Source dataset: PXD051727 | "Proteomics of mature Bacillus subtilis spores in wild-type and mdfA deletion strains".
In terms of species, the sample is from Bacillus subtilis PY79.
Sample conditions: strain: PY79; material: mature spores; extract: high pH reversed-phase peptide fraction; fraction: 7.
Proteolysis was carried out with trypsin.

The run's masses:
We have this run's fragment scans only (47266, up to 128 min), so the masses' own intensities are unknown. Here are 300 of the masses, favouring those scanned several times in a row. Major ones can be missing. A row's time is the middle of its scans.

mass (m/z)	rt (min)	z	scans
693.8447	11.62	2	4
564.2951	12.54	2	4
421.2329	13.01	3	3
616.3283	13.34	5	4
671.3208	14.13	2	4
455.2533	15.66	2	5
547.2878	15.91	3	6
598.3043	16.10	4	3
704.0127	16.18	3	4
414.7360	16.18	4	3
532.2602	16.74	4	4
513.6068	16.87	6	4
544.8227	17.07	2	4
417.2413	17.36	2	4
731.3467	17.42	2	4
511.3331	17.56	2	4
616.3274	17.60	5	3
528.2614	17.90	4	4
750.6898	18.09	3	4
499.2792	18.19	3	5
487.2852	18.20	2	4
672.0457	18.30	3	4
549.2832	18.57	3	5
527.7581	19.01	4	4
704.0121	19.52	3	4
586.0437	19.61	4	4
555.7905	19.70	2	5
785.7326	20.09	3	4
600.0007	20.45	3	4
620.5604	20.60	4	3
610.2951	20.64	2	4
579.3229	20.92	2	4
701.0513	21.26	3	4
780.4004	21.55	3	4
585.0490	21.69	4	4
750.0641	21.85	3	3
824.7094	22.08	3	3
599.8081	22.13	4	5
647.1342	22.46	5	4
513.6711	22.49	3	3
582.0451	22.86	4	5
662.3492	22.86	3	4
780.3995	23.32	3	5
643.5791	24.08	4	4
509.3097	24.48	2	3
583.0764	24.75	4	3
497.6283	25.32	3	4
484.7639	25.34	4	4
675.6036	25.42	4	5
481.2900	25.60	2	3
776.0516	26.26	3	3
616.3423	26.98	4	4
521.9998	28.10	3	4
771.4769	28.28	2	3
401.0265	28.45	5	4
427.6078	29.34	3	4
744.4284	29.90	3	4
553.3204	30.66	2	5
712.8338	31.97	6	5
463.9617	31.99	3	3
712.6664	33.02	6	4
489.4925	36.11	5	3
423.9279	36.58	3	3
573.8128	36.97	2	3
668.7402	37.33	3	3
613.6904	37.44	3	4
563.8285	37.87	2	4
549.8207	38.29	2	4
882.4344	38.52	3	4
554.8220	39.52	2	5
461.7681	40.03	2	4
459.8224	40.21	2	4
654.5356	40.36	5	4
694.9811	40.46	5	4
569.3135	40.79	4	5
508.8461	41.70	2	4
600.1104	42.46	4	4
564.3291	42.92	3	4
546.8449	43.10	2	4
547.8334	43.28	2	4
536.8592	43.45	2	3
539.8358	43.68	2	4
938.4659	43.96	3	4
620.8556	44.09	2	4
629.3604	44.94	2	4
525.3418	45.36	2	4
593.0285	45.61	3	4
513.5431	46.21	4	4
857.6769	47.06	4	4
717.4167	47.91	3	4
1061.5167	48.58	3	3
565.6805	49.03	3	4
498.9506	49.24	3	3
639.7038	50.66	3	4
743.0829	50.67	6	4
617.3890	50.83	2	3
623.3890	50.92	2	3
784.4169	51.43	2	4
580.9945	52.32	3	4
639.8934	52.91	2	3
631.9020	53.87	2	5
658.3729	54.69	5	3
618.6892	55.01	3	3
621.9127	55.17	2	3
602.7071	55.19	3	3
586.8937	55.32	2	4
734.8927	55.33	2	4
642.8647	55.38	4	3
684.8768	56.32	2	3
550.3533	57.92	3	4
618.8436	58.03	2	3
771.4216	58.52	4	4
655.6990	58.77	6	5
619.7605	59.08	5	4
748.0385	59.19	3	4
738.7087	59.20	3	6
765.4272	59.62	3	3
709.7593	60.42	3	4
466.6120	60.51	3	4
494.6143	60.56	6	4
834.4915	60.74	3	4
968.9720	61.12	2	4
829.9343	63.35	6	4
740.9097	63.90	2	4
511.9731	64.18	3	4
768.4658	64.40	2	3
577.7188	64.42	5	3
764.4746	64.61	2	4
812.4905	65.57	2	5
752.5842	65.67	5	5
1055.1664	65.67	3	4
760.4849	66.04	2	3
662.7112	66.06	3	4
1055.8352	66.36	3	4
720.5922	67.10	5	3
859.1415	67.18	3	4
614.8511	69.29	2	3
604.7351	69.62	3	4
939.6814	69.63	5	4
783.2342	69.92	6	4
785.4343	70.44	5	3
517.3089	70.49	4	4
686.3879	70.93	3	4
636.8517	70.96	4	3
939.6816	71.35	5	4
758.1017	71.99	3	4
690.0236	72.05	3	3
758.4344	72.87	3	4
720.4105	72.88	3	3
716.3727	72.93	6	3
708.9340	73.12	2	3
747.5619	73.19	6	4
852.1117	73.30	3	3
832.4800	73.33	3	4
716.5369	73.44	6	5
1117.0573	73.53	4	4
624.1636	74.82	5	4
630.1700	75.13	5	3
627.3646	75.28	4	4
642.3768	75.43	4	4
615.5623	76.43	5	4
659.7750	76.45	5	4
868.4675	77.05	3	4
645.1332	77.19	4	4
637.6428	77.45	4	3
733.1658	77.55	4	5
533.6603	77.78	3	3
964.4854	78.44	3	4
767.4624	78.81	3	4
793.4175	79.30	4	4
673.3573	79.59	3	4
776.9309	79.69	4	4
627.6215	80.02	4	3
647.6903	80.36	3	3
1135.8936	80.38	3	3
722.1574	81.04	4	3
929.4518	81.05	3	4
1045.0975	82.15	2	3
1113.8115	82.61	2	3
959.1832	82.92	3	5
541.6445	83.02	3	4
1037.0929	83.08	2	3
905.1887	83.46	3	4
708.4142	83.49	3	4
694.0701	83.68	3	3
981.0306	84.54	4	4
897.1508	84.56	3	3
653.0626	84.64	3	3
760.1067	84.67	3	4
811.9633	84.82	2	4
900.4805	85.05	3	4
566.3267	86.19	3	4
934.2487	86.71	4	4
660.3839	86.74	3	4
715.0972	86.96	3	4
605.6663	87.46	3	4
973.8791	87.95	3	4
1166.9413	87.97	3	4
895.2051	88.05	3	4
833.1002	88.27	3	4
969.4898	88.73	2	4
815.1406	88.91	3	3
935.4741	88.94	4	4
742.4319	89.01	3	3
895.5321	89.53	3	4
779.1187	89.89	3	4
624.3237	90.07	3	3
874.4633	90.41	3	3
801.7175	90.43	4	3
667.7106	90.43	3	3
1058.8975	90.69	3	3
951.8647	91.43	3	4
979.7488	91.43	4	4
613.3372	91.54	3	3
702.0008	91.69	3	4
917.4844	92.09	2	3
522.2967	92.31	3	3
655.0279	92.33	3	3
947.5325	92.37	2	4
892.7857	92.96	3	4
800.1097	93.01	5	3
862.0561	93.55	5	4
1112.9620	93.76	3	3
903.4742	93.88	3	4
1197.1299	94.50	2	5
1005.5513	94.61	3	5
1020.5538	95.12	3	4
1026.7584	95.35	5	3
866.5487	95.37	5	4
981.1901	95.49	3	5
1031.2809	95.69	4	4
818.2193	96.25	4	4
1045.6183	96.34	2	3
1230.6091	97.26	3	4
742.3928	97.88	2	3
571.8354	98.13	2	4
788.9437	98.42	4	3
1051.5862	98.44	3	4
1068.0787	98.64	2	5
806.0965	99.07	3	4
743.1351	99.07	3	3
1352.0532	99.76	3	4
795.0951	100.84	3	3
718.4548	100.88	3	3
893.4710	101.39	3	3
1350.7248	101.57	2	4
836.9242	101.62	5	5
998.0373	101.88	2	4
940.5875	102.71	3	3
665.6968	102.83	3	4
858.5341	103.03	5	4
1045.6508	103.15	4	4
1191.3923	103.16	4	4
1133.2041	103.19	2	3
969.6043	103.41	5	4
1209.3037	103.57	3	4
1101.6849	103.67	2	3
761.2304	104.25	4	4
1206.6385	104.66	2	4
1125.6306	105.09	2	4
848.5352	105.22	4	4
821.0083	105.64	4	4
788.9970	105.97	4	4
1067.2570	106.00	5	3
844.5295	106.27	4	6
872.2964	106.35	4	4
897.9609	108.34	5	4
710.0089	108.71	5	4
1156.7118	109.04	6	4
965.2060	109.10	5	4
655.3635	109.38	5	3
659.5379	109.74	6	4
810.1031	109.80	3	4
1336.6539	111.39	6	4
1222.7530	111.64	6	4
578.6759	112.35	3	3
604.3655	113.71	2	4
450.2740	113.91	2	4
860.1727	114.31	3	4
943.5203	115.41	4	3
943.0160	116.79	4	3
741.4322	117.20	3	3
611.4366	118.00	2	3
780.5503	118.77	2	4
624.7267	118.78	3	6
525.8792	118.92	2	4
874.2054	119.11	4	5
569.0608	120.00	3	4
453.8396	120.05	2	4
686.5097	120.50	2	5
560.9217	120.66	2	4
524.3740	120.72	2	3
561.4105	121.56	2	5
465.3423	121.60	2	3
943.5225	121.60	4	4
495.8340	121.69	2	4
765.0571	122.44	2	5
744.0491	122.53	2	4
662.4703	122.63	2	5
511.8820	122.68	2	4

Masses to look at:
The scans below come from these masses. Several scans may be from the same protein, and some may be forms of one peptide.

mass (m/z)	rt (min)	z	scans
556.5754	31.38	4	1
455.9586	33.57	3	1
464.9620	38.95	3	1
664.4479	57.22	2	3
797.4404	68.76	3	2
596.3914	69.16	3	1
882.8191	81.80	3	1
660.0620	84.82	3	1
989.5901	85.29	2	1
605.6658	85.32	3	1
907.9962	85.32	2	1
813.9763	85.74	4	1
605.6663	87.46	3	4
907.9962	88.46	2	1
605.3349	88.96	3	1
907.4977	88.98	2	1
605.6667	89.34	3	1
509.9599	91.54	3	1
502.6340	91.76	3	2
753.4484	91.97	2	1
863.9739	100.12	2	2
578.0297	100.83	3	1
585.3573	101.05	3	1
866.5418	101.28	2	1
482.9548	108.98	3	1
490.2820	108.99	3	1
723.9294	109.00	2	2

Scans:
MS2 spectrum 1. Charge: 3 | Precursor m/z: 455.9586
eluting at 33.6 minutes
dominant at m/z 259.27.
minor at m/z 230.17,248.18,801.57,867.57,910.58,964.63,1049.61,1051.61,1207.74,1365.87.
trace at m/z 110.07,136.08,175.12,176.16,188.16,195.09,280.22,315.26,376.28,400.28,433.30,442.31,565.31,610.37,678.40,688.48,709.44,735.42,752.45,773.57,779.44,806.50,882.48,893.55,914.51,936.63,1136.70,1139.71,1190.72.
Assigned peaks:
175.12  y1 +R
565.31  y4 +YVQ
678.40  y5 +L
779.44  y6 +T
688.48  b2 +(tmt)-K(tmt)T
801.57  b3 +L
964.63  b4 +Y
773.57  a3
936.63  a4
1365.87  precursor
136.08  immonium Y
230.17  cleaved tag
Putative IDs:
- (tmt)-K(tmt)TLYVQR	99%

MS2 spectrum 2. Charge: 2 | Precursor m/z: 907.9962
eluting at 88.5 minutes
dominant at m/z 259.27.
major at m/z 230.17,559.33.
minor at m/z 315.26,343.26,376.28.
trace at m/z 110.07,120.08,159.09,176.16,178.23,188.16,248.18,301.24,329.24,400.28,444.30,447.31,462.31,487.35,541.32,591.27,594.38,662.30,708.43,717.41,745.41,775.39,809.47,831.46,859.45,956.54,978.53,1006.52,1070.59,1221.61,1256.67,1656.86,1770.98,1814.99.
Assigned peaks:
376.28  y1 +K(tmt)
447.31  y2 +A
594.38  y3 +F
708.43  y4 +N
809.47  y5 +T
956.54  y6 +F
1070.59  y7 +N
1256.67  y8 +W
343.26  b1 +(tmt)-I
444.30  b2 +T
559.33  b3 +N(deam)
745.41  b4 +W
859.45  b5 +N
1006.52  b6 +F
1221.61  b8 +TN
541.32  b3-18
315.26  a1
831.46  a5
978.53  a6
1814.99  precursor
120.08  immonium F
159.09  immonium W
230.17  cleaved tag
Putative IDs:
- (tmt)-ITN(deam)WNFTNFAK(tmt)	99%

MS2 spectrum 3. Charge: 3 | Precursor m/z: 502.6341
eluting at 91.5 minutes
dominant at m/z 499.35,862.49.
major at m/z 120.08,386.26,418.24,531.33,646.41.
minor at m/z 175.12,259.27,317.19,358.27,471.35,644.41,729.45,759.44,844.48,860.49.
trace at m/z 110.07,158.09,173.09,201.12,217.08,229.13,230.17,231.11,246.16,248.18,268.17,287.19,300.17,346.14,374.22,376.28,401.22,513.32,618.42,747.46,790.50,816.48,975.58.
Assigned peaks:
175.12  y1 +R
246.16  y2 +A
317.19  y3 +A
418.24  y4 +T
531.33  y5 +L
644.41  y6 +I
759.44  y7 +D
860.49  y8 +T
374.22  y10^3 +IF
287.19  b1 +(tmt)-G
386.26  b2 +V
499.35  b3 +I
646.41  b4 +F
747.46  b5 +T
862.49  b6 +D
975.58  b7 +I
158.09  y1-17
229.13  y2-17
300.17  y3-17
401.22  y4-17
513.32  y5-18
729.45  b5-18
844.48  b6-18
358.27  a2
471.35  a3
618.42  a4
173.09  internal TA
217.08  internal TD
120.08  immonium F
230.17  cleaved tag
Putative IDs:
- (tmt)-GVIFTDILTAAR	99%

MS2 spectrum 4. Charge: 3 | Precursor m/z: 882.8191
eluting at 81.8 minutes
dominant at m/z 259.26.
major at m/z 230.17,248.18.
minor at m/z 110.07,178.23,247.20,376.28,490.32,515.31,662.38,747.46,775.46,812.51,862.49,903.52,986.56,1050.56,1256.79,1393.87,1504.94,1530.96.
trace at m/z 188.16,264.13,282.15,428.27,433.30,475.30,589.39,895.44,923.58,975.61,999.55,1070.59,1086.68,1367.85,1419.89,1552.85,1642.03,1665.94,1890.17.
Assigned peaks:
376.28  y1 +K(tmt)
433.30  y2 +G
490.32  y3 +G
589.39  y4 +V
747.46  y6 +SA
862.49  y7 +D
999.55  y8 +H
1070.59  y9 +A
515.31  b3 +(tmt)-GID
662.38  b4 +F
775.46  b5 +I
903.52  b6 +Q
1050.56  b7 +M(ox)
986.56  b7-64
110.07  immonium H
230.17  cleaved tag
Putative IDs:
- (tmt)-GIDFIQM(ox)PTTLLAHDSAVGGK(tmt) with an M+1 precursor	99%

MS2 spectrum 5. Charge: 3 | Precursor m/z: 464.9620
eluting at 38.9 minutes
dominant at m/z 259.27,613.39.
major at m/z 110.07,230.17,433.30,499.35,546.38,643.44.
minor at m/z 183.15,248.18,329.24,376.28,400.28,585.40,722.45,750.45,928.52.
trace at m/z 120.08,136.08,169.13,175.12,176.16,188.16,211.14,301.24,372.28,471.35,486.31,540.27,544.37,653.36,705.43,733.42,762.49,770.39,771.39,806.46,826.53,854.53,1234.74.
Assigned peaks:
376.28  y1 +K(tmt)
433.30  y2 +G
546.38  y3 +L
643.44  y4 +P
329.24  b1 +(tmt)-V
400.28  b2 +A
499.35  b3 +V
613.39  b4 +N
750.45  b5 +H
733.42  b5-17
301.24  a1
372.28  a2
471.35  a3
585.40  a4
722.45  a5
183.15  internal PL-28
211.14  internal PL
110.07  immonium H
230.17  cleaved tag
Putative IDs:
- (tmt)-VAVNHPLGK(tmt)	99%

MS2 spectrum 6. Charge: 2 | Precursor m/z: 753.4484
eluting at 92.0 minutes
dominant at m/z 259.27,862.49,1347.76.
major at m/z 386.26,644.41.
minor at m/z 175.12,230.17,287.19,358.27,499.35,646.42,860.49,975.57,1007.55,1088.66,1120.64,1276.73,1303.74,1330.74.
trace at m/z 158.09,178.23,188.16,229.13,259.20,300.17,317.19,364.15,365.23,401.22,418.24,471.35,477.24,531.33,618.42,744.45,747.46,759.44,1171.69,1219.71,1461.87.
The same neutral mass as scan 3, at another charge and at about the same time. Shared peaks include that scan's b7, y1, y3, y4, y5, y6, y7 and y8.
Assigned peaks:
175.12  y1 +R
317.19  y3 +AA
418.24  y4 +T
531.33  y5 +L
644.41  y6 +I
759.44  y7 +D
860.49  y8 +T
1007.55  y9 +F
1120.64  y10 +I
1219.71  y11 +V
287.19  b1 +(tmt)-G
386.26  b2 +V
499.35  b3 +I
646.42  b4 +F
747.46  b5 +T
862.49  b6 +D
975.57  b7 +I
1088.66  b8 +L
158.09  y1-17
229.13  y2-17
300.17  y3-17
401.22  y4-17
1171.69  b9-18
259.20  a1
358.27  a2
471.35  a3
618.42  a4
744.45  precursor-18^2
364.15  internal FTD
477.24  internal IFTD
230.17  cleaved tag
Putative IDs:
- (tmt)-GVIFTDILTAAR	99%

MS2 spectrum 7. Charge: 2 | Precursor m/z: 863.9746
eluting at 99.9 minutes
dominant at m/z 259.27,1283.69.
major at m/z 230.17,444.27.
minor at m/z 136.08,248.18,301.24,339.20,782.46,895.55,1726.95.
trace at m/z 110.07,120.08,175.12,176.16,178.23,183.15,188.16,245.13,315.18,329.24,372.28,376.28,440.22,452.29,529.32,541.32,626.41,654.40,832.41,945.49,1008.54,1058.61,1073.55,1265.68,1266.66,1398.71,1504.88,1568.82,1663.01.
Assigned peaks:
175.12  y1 +R
832.41  y6
945.49  y7 +L
1073.55  y8 +Q
1283.69  y10 +PI
1398.71  y11 +D
329.24  b1 +(tmt)-V
444.27  b2 +D
541.32  b3 +P
654.40  b4 +I
782.46  b5 +Q
895.55  b6 +L
1058.61  b7 +Y
245.13  y2-17
1265.68  y10-18
1266.66  y10-17
301.24  a1
626.41  a4
1726.95  precursor
339.20  internal PIQ
440.22  internal LYY
452.29  internal PIQL
136.08  immonium Y
230.17  cleaved tag
Putative IDs:
- (tmt)-VDPIQLYYLMSR	99%

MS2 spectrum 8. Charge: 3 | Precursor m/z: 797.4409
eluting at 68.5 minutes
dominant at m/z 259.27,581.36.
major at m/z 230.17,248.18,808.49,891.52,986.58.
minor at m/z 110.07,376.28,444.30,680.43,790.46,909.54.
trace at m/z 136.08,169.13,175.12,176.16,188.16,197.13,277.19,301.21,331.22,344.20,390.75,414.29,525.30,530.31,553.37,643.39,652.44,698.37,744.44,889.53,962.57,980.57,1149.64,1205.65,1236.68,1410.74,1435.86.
Assigned peaks:
175.12  y1 +R
530.31  y5
643.39  y6 +I
790.46  y7 +F
889.53  y8 +V
986.58  y9 +P
1149.64  y10 +Y
1236.68  y11 +S
1410.74  y13 +SS
331.22  b1 +(tmt)-T
444.30  b2 +L
581.36  b3 +H
680.43  b4 +V
808.49  b5 +Q
909.54  b6 +T
980.57  b7 +A
891.52  b6-18
962.57  b7-18
525.30  b8-18^2
553.37  a3
652.44  a4
169.13  internal PV-28
197.13  internal PV
344.20  internal PVF
110.07  immonium H
136.08  immonium Y
230.17  cleaved tag
Putative IDs:
- (tmt)-TLHVQTASSSYPVFIGQGIR	99%

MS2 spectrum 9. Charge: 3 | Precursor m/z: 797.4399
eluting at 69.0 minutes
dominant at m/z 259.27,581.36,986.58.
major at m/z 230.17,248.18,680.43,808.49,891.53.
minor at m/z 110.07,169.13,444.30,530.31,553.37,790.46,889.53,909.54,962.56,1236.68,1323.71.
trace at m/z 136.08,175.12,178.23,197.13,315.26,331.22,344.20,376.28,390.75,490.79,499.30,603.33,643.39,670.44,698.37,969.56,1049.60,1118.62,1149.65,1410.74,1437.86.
The same precursor as scan 8. The peaks in common include that scan's y5, y6, y7, y8, y9, y10, y11 and y13.
Assigned peaks:
175.12  y1 +R
530.31  y5
643.39  y6 +I
790.46  y7 +F
889.53  y8 +V
986.58  y9 +P
1149.65  y10 +Y
1236.68  y11 +S
1323.71  y12 +S
1410.74  y13 +S
331.22  b1 +(tmt)-T
444.30  b2 +L
581.36  b3 +H
680.43  b4 +V
808.49  b5 +Q
909.54  b6 +T
490.79  b7^2 +A
969.56  y9-17
891.53  b6-18
962.56  b7-18
1049.60  b8-18
553.37  a3
169.13  internal PV-28
197.13  internal PV
344.20  internal PVF
110.07  immonium H
136.08  immonium Y
230.17  cleaved tag
Putative IDs:
- (tmt)-TLHVQTASSSYPVFIGQGIR	99%

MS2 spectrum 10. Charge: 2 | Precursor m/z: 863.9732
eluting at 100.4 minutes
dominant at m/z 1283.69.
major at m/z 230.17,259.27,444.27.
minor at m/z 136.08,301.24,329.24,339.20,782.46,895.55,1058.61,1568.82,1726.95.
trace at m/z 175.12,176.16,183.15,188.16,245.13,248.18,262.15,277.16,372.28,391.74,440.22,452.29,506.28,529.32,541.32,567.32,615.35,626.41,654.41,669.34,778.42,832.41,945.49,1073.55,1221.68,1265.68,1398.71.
Same precursor as scan 7. The peaks in common include scan 7's b6, b7, y1, y6, y7, y8, y10 and y11.
Assigned peaks:
175.12  y1 +R
262.15  y2 +S
506.28  y4 +LM
669.34  y5 +Y
832.41  y6 +Y
945.49  y7 +L
1073.55  y8 +Q
1283.69  y10 +PI
1398.71  y11 +D
329.24  b1 +(tmt)-V
444.27  b2 +D
541.32  b3 +P
654.41  b4 +I
782.46  b5 +Q
895.55  b6 +L
1058.61  b7 +Y
1221.68  b8 +Y
245.13  y2-17
1265.68  y10-18
301.24  a1
626.41  a4
1726.95  precursor
277.16  internal LY
339.20  internal PIQ
440.22  internal LYY
452.29  internal PIQL
615.35  internal PIQLY
778.42  internal PIQLYY
136.08  immonium Y
230.17  cleaved tag
Putative IDs:
- (tmt)-VDPIQLYYLMSR	99%

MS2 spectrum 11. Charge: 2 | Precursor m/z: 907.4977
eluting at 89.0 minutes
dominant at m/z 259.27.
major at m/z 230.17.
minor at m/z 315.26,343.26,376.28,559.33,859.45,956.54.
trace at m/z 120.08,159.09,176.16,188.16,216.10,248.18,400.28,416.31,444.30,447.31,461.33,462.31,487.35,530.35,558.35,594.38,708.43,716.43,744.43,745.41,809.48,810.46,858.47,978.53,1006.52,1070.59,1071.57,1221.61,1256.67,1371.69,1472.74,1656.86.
Compared with scan 2, this peptide measures about 1.00 Da lighter. Recurring here: scan 2's y1, y2, y3, y4, y5, y6, y7 and y8. Moved by the same mass: scan 2's b3 to 558.35, b4 to 744.43, b5 to 858.47.
Assigned peaks:
376.28  y1 +K(tmt)
447.31  y2 +A
594.38  y3 +F
708.43  y4 +N
809.48  y5 +T
956.54  y6 +F
1070.59  y7 +N
1256.67  y8 +W
343.26  b1 +(tmt)-I
444.30  b2 +T
558.35  b3 +N
744.43  b4 +W
858.47  b5 +N
315.26  a1
416.31  a2
530.35  a3
716.43  a4
120.08  immonium F
159.09  immonium W
230.17  cleaved tag
Putative IDs:
- (tmt)-ITNWNFTNFAK(tmt)	90%

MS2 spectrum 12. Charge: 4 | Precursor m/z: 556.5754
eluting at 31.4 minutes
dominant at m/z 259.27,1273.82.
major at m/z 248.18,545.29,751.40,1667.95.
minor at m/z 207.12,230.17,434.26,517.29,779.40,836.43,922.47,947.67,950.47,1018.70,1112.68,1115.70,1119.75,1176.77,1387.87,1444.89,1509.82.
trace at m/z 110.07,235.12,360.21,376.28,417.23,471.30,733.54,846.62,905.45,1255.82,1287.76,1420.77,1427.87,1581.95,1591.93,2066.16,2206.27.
Assigned peaks: none made
Putative IDs: no reliable match

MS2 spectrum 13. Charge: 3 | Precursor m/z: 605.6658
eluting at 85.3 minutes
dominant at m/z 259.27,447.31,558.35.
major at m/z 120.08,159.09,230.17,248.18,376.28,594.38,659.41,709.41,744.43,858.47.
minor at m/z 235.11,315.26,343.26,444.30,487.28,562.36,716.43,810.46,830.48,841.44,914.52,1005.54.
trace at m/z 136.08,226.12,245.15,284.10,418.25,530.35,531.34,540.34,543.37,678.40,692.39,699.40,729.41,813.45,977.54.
The same neutral mass as scan 2, at another charge, but 3 min earlier. A modification may sit on another residue here, which would move the fragments between the two sites. The peaks in common include scan 2's b1, b2, y1, y2 and y3.
Assigned peaks:
376.28  y1 +K(tmt)
447.31  y2 +A
594.38  y3 +F
709.41  y4 +N(deam)
810.46  y5 +T
343.26  b1 +(tmt)-I
444.30  b2 +T
558.35  b3 +N
744.43  b4 +W
858.47  b5 +N
1005.54  b6 +F
692.39  y4-17
540.34  b3-18
841.44  b5-17
315.26  a1
530.35  a3
716.43  a4
830.48  a5
977.54  a6
120.08  immonium F
159.09  immonium W
230.17  cleaved tag
Putative IDs:
- (tmt)-ITNWNFTN(deam)FAK(tmt)	99%

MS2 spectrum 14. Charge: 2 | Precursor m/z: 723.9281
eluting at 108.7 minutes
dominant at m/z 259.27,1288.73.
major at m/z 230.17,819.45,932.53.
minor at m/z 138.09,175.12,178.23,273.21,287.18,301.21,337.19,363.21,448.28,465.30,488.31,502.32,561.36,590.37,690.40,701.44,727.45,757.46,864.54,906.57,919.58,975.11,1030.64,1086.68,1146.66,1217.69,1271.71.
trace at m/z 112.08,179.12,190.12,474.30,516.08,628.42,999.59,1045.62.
Assigned peaks:
175.12  y1 +R
628.42  y5
757.46  y6 +E
999.59  y8 +LE
1146.66  y9 +F
301.21  b1 +(tmt)-A
448.28  b2 +F
561.36  b3 +L
690.40  b4 +E
819.45  b5 +E
932.53  b6 +L
1045.62  b7 +L
273.21  a1
230.17  cleaved tag
Putative IDs:
- (tmt)-AFLEELLNIR	99%

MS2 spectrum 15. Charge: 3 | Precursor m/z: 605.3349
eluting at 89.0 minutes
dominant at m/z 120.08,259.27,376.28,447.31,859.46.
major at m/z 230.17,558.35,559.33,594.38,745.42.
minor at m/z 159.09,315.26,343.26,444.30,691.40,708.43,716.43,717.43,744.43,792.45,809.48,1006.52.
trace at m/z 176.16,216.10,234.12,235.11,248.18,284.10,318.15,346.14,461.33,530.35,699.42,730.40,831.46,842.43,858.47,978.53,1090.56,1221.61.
The same neutral mass as scan 11, at another charge and at about the same time. The peaks in common include that scan's b3, b4, b5, y1, y2, y3, y4 and y5.
Assigned peaks:
376.28  y1 +K(tmt)
447.31  y2 +A
594.38  y3 +F
708.43  y4 +N
809.48  y5 +T
343.26  b1 +(tmt)-I
444.30  b2 +T
558.35  b3 +N
744.43  b4 +W
858.47  b5 +N
691.40  y4-17
792.45  y5-17
315.26  a1
530.35  a3
716.43  a4
216.10  internal TN
120.08  immonium F
159.09  immonium W
230.17  cleaved tag
Putative IDs:
- (tmt)-ITNWNFTNFAK(tmt)	90%

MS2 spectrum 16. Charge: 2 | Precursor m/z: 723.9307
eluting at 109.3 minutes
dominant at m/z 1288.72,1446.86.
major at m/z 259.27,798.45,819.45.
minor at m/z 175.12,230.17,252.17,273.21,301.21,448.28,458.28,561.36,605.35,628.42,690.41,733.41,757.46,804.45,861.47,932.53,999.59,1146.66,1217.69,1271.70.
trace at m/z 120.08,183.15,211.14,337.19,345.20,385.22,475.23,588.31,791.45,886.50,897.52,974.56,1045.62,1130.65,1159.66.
Same precursor as scan 14. Recurring here: that scan's b5, b6, b7, y1, y5, y6, y8 and y9.
Assigned peaks:
175.12  y1 +R
628.42  y5
757.46  y6 +E
886.50  y7 +E
999.59  y8 +L
1146.66  y9 +F
301.21  b1 +(tmt)-A
448.28  b2 +F
561.36  b3 +L
690.41  b4 +E
819.45  b5 +E
932.53  b6 +L
1045.62  b7 +L
1159.66  b8 +N
385.22  y3-17
273.21  a1
791.45  a5
1446.86  precursor
120.08  immonium F
230.17  cleaved tag
Putative IDs:
- (tmt)-AFLEELLNIR	99%

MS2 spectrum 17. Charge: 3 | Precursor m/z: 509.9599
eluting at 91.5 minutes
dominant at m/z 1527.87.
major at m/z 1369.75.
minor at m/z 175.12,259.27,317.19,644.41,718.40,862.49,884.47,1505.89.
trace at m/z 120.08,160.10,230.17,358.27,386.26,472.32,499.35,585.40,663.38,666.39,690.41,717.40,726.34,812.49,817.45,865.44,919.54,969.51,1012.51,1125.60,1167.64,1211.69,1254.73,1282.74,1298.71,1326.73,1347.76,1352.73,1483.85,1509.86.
Compared with scan 6, the neutral mass is about 21.98 Da heavier. The peaks in common include scan 6's b2, b3, y1, y3 and y6. Moved by the same mass: that scan's b6 to 884.47.
Assigned peaks:
175.12  y1 +R
317.19  y3 +AA
644.41  y6 +ILT
386.26  b2 +(tmt)-GV
499.35  b3 +I
884.47  b6 +FTD(na)
1211.69  b9 +ILT
1282.74  b10 +A
865.44  y8-17
1012.51  y9-17
1125.60  y10-17
358.27  a2
1254.73  a10
1527.87  precursor
120.08  immonium F
230.17  cleaved tag
Putative IDs:
- (tmt)-GVIFTDILTAAR + a sodium ion in place of a proton (+21.982 Da) (site open)	90%

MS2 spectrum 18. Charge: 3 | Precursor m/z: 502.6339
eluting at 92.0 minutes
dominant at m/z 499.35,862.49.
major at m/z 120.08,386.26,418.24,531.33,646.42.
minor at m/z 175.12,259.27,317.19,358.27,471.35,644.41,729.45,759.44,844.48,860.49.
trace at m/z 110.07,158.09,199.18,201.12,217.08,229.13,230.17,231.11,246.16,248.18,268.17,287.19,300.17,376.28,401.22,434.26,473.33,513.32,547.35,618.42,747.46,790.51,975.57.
Same precursor as scan 3. Recurring here: that scan's y1, y2, y3, y4, y5, y6, y7 and y8.
Assigned peaks:
175.12  y1 +R
246.16  y2 +A
317.19  y3 +A
418.24  y4 +T
531.33  y5 +L
644.41  y6 +I
759.44  y7 +D
860.49  y8 +T
287.19  b1 +(tmt)-G
386.26  b2 +V
499.35  b3 +I
646.42  b4 +F
747.46  b5 +T
862.49  b6 +D
975.57  b7 +I
158.09  y1-17
229.13  y2-17
300.17  y3-17
401.22  y4-17
513.32  y5-18
729.45  b5-18
844.48  b6-18
358.27  a2
471.35  a3
618.42  a4
217.08  internal TD
120.08  immonium F
230.17  cleaved tag
Putative IDs:
- (tmt)-GVIFTDILTAAR	99%

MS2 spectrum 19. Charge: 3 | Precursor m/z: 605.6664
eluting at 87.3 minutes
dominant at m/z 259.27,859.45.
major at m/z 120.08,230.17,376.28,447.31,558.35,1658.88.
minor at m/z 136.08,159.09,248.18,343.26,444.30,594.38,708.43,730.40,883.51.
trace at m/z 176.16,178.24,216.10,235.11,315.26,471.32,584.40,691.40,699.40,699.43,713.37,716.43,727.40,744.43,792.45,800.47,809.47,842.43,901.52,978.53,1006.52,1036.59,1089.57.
Same neutral mass as scan 2, at another charge. A modification may sit on another residue here, which would move the fragments between the two sites. The peaks in common include that scan's b2, b5, b6, y1, y2, y3, y4 and y5.
Assigned peaks:
376.28  y1 +K(tmt)
447.31  y2 +A
594.38  y3 +F
708.43  y4 +N
809.47  y5 +T
343.26  b1 +(tmt)-I
444.30  b2 +T
558.35  b3 +N
744.43  b4 +W
859.45  b5 +N(deam)
1006.52  b6 +F
691.40  y4-17
792.45  y5-17
727.40  b4-17
842.43  b5-17
1089.57  b7-18
315.26  a1
716.43  a4
978.53  a6
216.10  internal TN
120.08  immonium F
159.09  immonium W
230.17  cleaved tag
Putative IDs:
- (tmt)-ITNWN(deam)FTNFAK(tmt)	99%

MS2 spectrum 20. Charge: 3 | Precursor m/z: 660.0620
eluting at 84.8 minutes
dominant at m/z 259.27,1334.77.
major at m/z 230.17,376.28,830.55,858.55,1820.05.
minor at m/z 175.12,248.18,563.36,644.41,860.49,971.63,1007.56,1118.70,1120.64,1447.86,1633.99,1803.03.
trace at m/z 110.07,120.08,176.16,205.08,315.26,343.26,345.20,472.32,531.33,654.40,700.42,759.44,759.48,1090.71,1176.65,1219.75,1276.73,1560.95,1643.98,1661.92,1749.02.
Against scan 6, this peptide measures about 472.28 Da heavier. Shared peaks include that scan's y1, y5, y6, y7, y8, y9 and y10. Shifted by that mass: scan 6's b1 to 759.48 (b3 here), b2 to 858.55 (b4 here), b3 to 971.63 (b5 here), b4 to 1118.70 (b6 here), b5 to 1219.75 (b7 here).
Assigned peaks:
175.12  y1 +R
531.33  y5
644.41  y6 +I
759.44  y7 +D
860.49  y8 +T
1007.56  y9 +F
1120.64  y10 +I
1276.73  y12 +GV
1633.99  y13 +K(tmt)
345.20  b1 +(tmt)-D
759.48  b3 +K(tmt)G
858.55  b4 +V
971.63  b5 +I
1118.70  b6 +F
1219.75  b7 +T
1334.77  b8 +D
1447.86  b9 +I
1560.95  b10 +L
1643.98  b11-18
830.55  a4
1090.71  a6
120.08  immonium F
230.17  cleaved tag
Putative IDs:
- (tmt)-DK(tmt)GVIFTDILTAAR	99%

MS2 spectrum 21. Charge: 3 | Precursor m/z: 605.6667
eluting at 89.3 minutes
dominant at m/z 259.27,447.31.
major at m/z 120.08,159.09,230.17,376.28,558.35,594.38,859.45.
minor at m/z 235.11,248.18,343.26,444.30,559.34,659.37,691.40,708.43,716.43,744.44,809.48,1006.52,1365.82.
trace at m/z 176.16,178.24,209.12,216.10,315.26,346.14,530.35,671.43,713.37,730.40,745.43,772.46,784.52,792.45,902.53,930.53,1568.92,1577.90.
The same neutral mass as scan 2, in a different charge state. A modification may sit on another residue here, which would move the fragments between the two sites. The peaks in common include that scan's b2, b5, b6, y1, y2, y3, y4 and y5.
Assigned peaks:
376.28  y1 +K(tmt)
447.31  y2 +A
594.38  y3 +F
708.43  y4 +N
809.48  y5 +T
343.26  b1 +(tmt)-I
444.30  b2 +T
558.35  b3 +N
859.45  b5 +WN(deam)
1006.52  b6 +F
691.40  y4-17
792.45  y5-17
315.26  a1
530.35  a3
216.10  internal TN
120.08  immonium F
159.09  immonium W
230.17  cleaved tag
Putative IDs:
- (tmt)-ITNWN(deam)FTNFAK(tmt)	98%

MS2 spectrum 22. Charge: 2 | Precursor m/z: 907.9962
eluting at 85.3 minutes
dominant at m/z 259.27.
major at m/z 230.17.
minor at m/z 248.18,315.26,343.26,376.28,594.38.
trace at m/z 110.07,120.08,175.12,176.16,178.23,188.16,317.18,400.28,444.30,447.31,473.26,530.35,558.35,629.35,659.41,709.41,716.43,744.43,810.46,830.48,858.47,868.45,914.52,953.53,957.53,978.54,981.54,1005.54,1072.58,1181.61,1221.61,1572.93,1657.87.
Same precursor as scan 2, but 3 min earlier. A modification may sit on another residue here, which would move the fragments between the two sites. Recurring here: scan 2's b1, b2, b8, y1, y2 and y3.
Assigned peaks:
376.28  y1 +K(tmt)
447.31  y2 +A
594.38  y3 +F
709.41  y4 +N(deam)
810.46  y5 +T
957.53  y6 +F
343.26  b1 +(tmt)-I
444.30  b2 +T
558.35  b3 +N
744.43  b4 +W
858.47  b5 +N
1005.54  b6 +F
1221.61  b8 +TN(deam)
315.26  a1
530.35  a3
716.43  a4
830.48  a5
120.08  immonium F
230.17  cleaved tag
Putative IDs:
- (tmt)-ITNWNFTN(deam)FAK(tmt)	99%

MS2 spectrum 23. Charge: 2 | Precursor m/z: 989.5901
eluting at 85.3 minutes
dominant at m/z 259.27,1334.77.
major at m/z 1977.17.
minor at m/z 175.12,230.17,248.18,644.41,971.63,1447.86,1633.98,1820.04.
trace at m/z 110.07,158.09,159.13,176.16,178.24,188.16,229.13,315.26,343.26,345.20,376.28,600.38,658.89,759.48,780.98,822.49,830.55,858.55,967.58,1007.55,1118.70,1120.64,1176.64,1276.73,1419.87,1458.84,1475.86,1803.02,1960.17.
Same neutral mass as scan 20, at another charge and at about the same time. The peaks in common include scan 20's b8, b9, y1, y6, y9, y10, y12 and y13.
Assigned peaks:
175.12  y1 +R
644.41  y6
1007.55  y9 +FTD
1120.64  y10 +I
1276.73  y12 +GV
1633.98  y13 +K(tmt)
345.20  b1 +(tmt)-D
759.48  b3 +K(tmt)G
858.55  b4 +V
971.63  b5 +I
1118.70  b6 +F
1334.77  b8 +TD
1447.86  b9 +I
780.98  b10^2 +L
158.09  y1-17
229.13  y2-17
658.89  b8-18^2
822.49  b11-18^2
830.55  a4
1419.87  a9
230.17  cleaved tag
Putative IDs:
- (tmt)-DK(tmt)GVIFTDILTAAR	99%

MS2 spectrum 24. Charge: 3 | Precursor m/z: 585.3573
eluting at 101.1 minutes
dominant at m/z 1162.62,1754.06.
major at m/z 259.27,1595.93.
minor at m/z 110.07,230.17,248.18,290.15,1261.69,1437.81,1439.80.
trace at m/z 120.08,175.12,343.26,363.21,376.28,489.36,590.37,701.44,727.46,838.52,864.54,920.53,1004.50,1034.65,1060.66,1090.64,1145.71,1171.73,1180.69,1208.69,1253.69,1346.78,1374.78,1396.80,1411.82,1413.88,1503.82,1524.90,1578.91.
Assigned peaks: none made
Putative IDs: no peptide assigned

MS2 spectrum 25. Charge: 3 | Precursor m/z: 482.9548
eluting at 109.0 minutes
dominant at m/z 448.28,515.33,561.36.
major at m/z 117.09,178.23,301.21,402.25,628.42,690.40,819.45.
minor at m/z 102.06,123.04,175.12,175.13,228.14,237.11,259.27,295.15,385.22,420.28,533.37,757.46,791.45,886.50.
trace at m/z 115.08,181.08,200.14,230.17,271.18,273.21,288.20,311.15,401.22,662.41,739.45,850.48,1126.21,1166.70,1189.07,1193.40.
Same neutral mass as scan 14, in a different charge state and at about the same time. The peaks in common include scan 14's b1, b2, b3, b4, b5, y1, y5 and y6.
Assigned peaks:
175.12  y1 +R
288.20  y2 +I
402.25  y3 +N
515.33  y4 +L
628.42  y5 +L
757.46  y6 +E
886.50  y7 +E
301.21  b1 +(tmt)-A
448.28  b2 +F
561.36  b3 +L
690.40  b4 +E
819.45  b5 +E
271.18  y2-17
385.22  y3-17
739.45  y6-18
273.21  a1
420.28  a2
533.37  a3
662.41  a4
791.45  a5
200.14  internal LN-28
228.14  internal LN
102.06  immonium E
230.17  cleaved tag
Putative IDs:
- (tmt)-AFLEELLNIR	99%

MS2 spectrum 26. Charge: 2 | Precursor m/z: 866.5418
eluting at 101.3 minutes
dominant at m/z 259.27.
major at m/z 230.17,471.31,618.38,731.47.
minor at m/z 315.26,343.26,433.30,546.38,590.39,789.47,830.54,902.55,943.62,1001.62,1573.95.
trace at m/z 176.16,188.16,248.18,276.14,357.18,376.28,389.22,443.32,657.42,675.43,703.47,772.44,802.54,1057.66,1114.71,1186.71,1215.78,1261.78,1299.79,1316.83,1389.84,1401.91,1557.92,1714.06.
Assigned peaks:
376.28  y1 +K(tmt)
433.30  y2 +G
546.38  y3 +L
675.43  y4 +E
789.47  y5 +N
902.55  y6 +L
1001.62  y7 +V
1114.71  y8 +I
1261.78  y9 +F
1389.84  y10 +Q
343.26  b1 +(tmt)-I
471.31  b2 +Q
618.38  b3 +F
731.47  b4 +I
830.54  b5 +V
943.62  b6 +L
1057.66  b7 +N
1186.71  b8 +E
1299.79  b9 +L
657.42  y4-18
772.44  y5-17
315.26  a1
443.32  a2
590.39  a3
703.47  a4
802.54  a5
276.14  internal QF
357.18  internal LNE
389.22  internal QFI
230.17  cleaved tag
Putative IDs:
- (tmt)-IQFIVLNELGK(tmt)	99%

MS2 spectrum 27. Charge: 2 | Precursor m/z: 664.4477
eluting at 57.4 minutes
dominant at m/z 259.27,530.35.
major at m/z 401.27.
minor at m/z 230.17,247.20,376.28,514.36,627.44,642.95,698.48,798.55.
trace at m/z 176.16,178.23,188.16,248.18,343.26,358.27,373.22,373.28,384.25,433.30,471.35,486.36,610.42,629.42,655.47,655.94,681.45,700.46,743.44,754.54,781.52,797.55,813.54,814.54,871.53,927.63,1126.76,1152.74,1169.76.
Assigned peaks:
376.28  y1 +K(tmt)
433.30  y2 +G
530.35  y3 +P
629.42  y4 +V
343.26  b1 +(tmt)-I
798.55  b5
358.27  y1-18
781.52  b5-17
655.94  precursor-17^2
230.17  cleaved tag
Putative IDs:
- (tmt)-ILSRVPGK(tmt)	85%

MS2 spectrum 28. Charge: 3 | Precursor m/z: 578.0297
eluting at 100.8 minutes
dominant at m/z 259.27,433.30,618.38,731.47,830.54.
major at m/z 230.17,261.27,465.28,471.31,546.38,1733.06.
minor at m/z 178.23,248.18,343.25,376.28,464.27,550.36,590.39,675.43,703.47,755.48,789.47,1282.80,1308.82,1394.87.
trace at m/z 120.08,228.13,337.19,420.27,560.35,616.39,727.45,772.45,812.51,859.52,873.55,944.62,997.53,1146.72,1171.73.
The same neutral mass as scan 26, at another charge and at about the same time. Shared peaks include scan 26's b3, b4, b5, y1, y2, y3, y4 and y5.
Assigned peaks:
376.28  y1 +K(tmt)
433.30  y2 +G
546.38  y3 +L
675.43  y4 +E
789.47  y5 +N
343.25  b1 +(tmt)-I
471.31  b2 +Q
618.38  b3 +F
731.47  b4 +I
830.54  b5 +V
590.39  a3
703.47  a4
228.13  internal LN
120.08  immonium F
230.17  cleaved tag
Putative IDs:
- (tmt)-IQFIVLNELGK(tmt)	99%

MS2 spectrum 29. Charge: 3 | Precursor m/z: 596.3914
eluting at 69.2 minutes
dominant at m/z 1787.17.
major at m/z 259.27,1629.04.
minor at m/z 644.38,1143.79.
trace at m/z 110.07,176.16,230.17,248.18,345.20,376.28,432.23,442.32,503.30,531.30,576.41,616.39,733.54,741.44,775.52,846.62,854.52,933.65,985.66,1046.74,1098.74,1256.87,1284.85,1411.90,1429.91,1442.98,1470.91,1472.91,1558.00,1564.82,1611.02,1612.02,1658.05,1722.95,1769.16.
Assigned peaks:
376.28  y1 +K(tmt)
733.54  y2 +K(tmt)
846.62  y3 +L
933.65  y4 +S
1046.74  y5 +I
1143.79  y6 +P
1256.87  y7 +L
1442.98  y9 +SV
345.20  b1 +(tmt)-D
432.23  b2 +S
531.30  b3 +V
644.38  b4 +L
741.44  b5 +P
854.52  b6 +I
1411.90  b9 +SLK(tmt)
503.30  a3
616.39  a4
1787.17  precursor
230.17  cleaved tag
Putative IDs:
- (tmt)-DSVLPISLK(tmt)K(tmt)	99%

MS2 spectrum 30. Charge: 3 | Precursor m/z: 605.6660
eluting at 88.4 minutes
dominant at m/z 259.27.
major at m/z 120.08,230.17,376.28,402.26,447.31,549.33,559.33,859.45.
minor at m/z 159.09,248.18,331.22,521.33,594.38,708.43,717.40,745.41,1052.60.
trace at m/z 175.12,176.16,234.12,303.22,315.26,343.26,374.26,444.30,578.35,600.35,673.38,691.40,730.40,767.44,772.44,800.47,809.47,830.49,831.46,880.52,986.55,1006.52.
Same precursor as scan 13, but 3 min later. A modification may sit on another residue here, which would move the fragments between the two sites. Recurring here: scan 13's b1, b2, y1, y2 and y3.
Assigned peaks:
376.28  y1 +K(tmt)
447.31  y2 +A
594.38  y3 +F
708.43  y4 +N
809.47  y5 +T
343.26  b1 +(tmt)-I
444.30  b2 +T
559.33  b3 +N(deam)
745.41  b4 +W
859.45  b5 +N
1006.52  b6 +F
691.40  y4-17
315.26  a1
831.46  a5
120.08  immonium F
159.09  immonium W
230.17  cleaved tag
Putative IDs:
- (tmt)-ITN(deam)WNFTNFAK(tmt)	99%

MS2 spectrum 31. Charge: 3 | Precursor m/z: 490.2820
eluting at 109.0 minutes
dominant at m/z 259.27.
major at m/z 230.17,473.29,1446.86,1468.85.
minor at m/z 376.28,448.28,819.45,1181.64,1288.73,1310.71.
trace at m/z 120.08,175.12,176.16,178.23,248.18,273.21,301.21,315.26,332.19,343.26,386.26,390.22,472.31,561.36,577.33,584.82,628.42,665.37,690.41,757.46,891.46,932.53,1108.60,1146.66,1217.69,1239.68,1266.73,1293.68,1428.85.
Against scan 16, this peptide measures about 21.98 Da heavier. Recurring here: scan 16's b1, b2, b3, b4, y1 and y5. Shifted by that mass: scan 16's b8 to 1181.64.
Assigned peaks:
175.12  y1 +R
628.42  y5
390.22  y6^2 +E(na)
584.82  y9^2 +FLE
301.21  b1 +(tmt)-A
448.28  b2 +F
561.36  b3 +L
690.41  b4 +E
1181.64  b8
891.46  y7-17
273.21  a1
120.08  immonium F
230.17  cleaved tag
Putative IDs:
- (tmt)-AFLEELLNIR with a sodium ion in place of a proton (+21.982 Da); the site is not settled	90%

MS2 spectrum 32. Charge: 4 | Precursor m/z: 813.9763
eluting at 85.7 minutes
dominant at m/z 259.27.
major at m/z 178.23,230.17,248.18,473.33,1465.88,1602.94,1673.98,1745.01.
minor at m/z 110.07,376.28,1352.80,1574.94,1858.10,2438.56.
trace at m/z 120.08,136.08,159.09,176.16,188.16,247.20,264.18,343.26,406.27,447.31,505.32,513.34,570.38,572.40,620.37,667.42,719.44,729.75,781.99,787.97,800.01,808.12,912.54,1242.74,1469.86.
Assigned peaks:
376.28  y1 +K(tmt)
473.33  y2 +P
572.40  y3 +V
1352.80  b8
1465.88  b9 +L
1602.94  b10 +H
1673.98  b11 +A
1745.01  b12 +A
1858.10  b13 +L
1574.94  a10
110.07  immonium H
120.08  immonium F
136.08  immonium Y
230.17  cleaved tag
Putative IDs:
- (tmt)-VDEHK(tmt)LTALHAALVN(deam)GGAFLYVPK(tmt) with an M+1 precursor	75%
- (tmt)-VDEHK(tmt)LTALHAALVNGGAFLYVPK(tmt) with an M+2 precursor	15%
A deamidated peptide is hard to tell from a heavier isotope of the unmodified one.

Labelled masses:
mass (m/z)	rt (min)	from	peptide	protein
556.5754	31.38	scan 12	no label	-
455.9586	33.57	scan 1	(tmt)-K(tmt)TLYVQR	sufD
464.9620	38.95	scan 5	(tmt)-VAVNHPLGK(tmt)	aroB
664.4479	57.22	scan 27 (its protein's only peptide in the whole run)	(tmt)-ILSRVPGK(tmt)	mmr (rests on one peptide)
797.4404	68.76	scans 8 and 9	(tmt)-TLHVQTASSSYPVFIGQGIR	aroB
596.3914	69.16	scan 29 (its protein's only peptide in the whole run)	(tmt)-DSVLPISLK(tmt)K(tmt)	ytkD (rests on one peptide)
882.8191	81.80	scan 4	(tmt)-GIDFIQM(ox)PTTLLAHDSAVGGK(tmt) with an M+1 precursor	aroB
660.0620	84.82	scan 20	(tmt)-DK(tmt)GVIFTDILTAAR	sufD
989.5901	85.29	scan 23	(tmt)-DK(tmt)GVIFTDILTAAR	sufD
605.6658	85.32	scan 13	(tmt)-ITNWNFTN(deam)FAK(tmt)	sufD
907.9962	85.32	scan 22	(tmt)-ITNWNFTN(deam)FAK(tmt)	sufD
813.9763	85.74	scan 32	(tmt)-VDEHK(tmt)LTALHAALVN(deam)GGAFLYVPK(tmt) with an M+1 precursor (uncertain)	sufD
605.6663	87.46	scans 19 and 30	(tmt)-ITNWN(deam)FTNFAK(tmt)	sufD
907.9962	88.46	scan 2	(tmt)-ITN(deam)WNFTNFAK(tmt)	sufD
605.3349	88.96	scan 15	(tmt)-ITNWNFTNFAK(tmt)	sufD
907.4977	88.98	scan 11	(tmt)-ITNWNFTNFAK(tmt)	sufD
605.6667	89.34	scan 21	(tmt)-ITNWN(deam)FTNFAK(tmt)	sufD
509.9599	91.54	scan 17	(tmt)-GVIFTDILTAAR with a sodium ion in place of a proton (+21.982 Da) (unlocalised)	sufD
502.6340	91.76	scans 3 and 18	(tmt)-GVIFTDILTAAR	sufD
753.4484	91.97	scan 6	(tmt)-GVIFTDILTAAR	sufD
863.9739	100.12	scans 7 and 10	(tmt)-VDPIQLYYLMSR	sufD
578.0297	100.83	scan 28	(tmt)-IQFIVLNELGK(tmt)	aroB
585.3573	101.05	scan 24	no label	-
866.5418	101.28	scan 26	(tmt)-IQFIVLNELGK(tmt)	aroB
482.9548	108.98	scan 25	(tmt)-AFLEELLNIR	a variant or close relative of aroB
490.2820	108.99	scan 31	(tmt)-AFLEELLNIR with a sodium ion in place of a proton (+21.982 Da); the site is not settled	a variant or close relative of aroB
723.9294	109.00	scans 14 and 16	(tmt)-AFLEELLNIR	a variant or close relative of aroB

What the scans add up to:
- Scans 1, 2, 3, 6, 7, 10, 11, 13, 15, 17, 18, 19, 20, 21, 22, 23, 30 and 32: 6 peptides of Iron-sulfur cluster assembly protein SufD (sufD, O32165). These scans cover residues 51-61, 90-96, 111-124, 141-164 and 385-396 of its 437 residues.
- Scans 4, 5, 8, 9, 14, 16, 25, 26, 28 and 31: 5 peptides of 3-dehydroquinate synthase (aroB, P31102) or of its close relatives.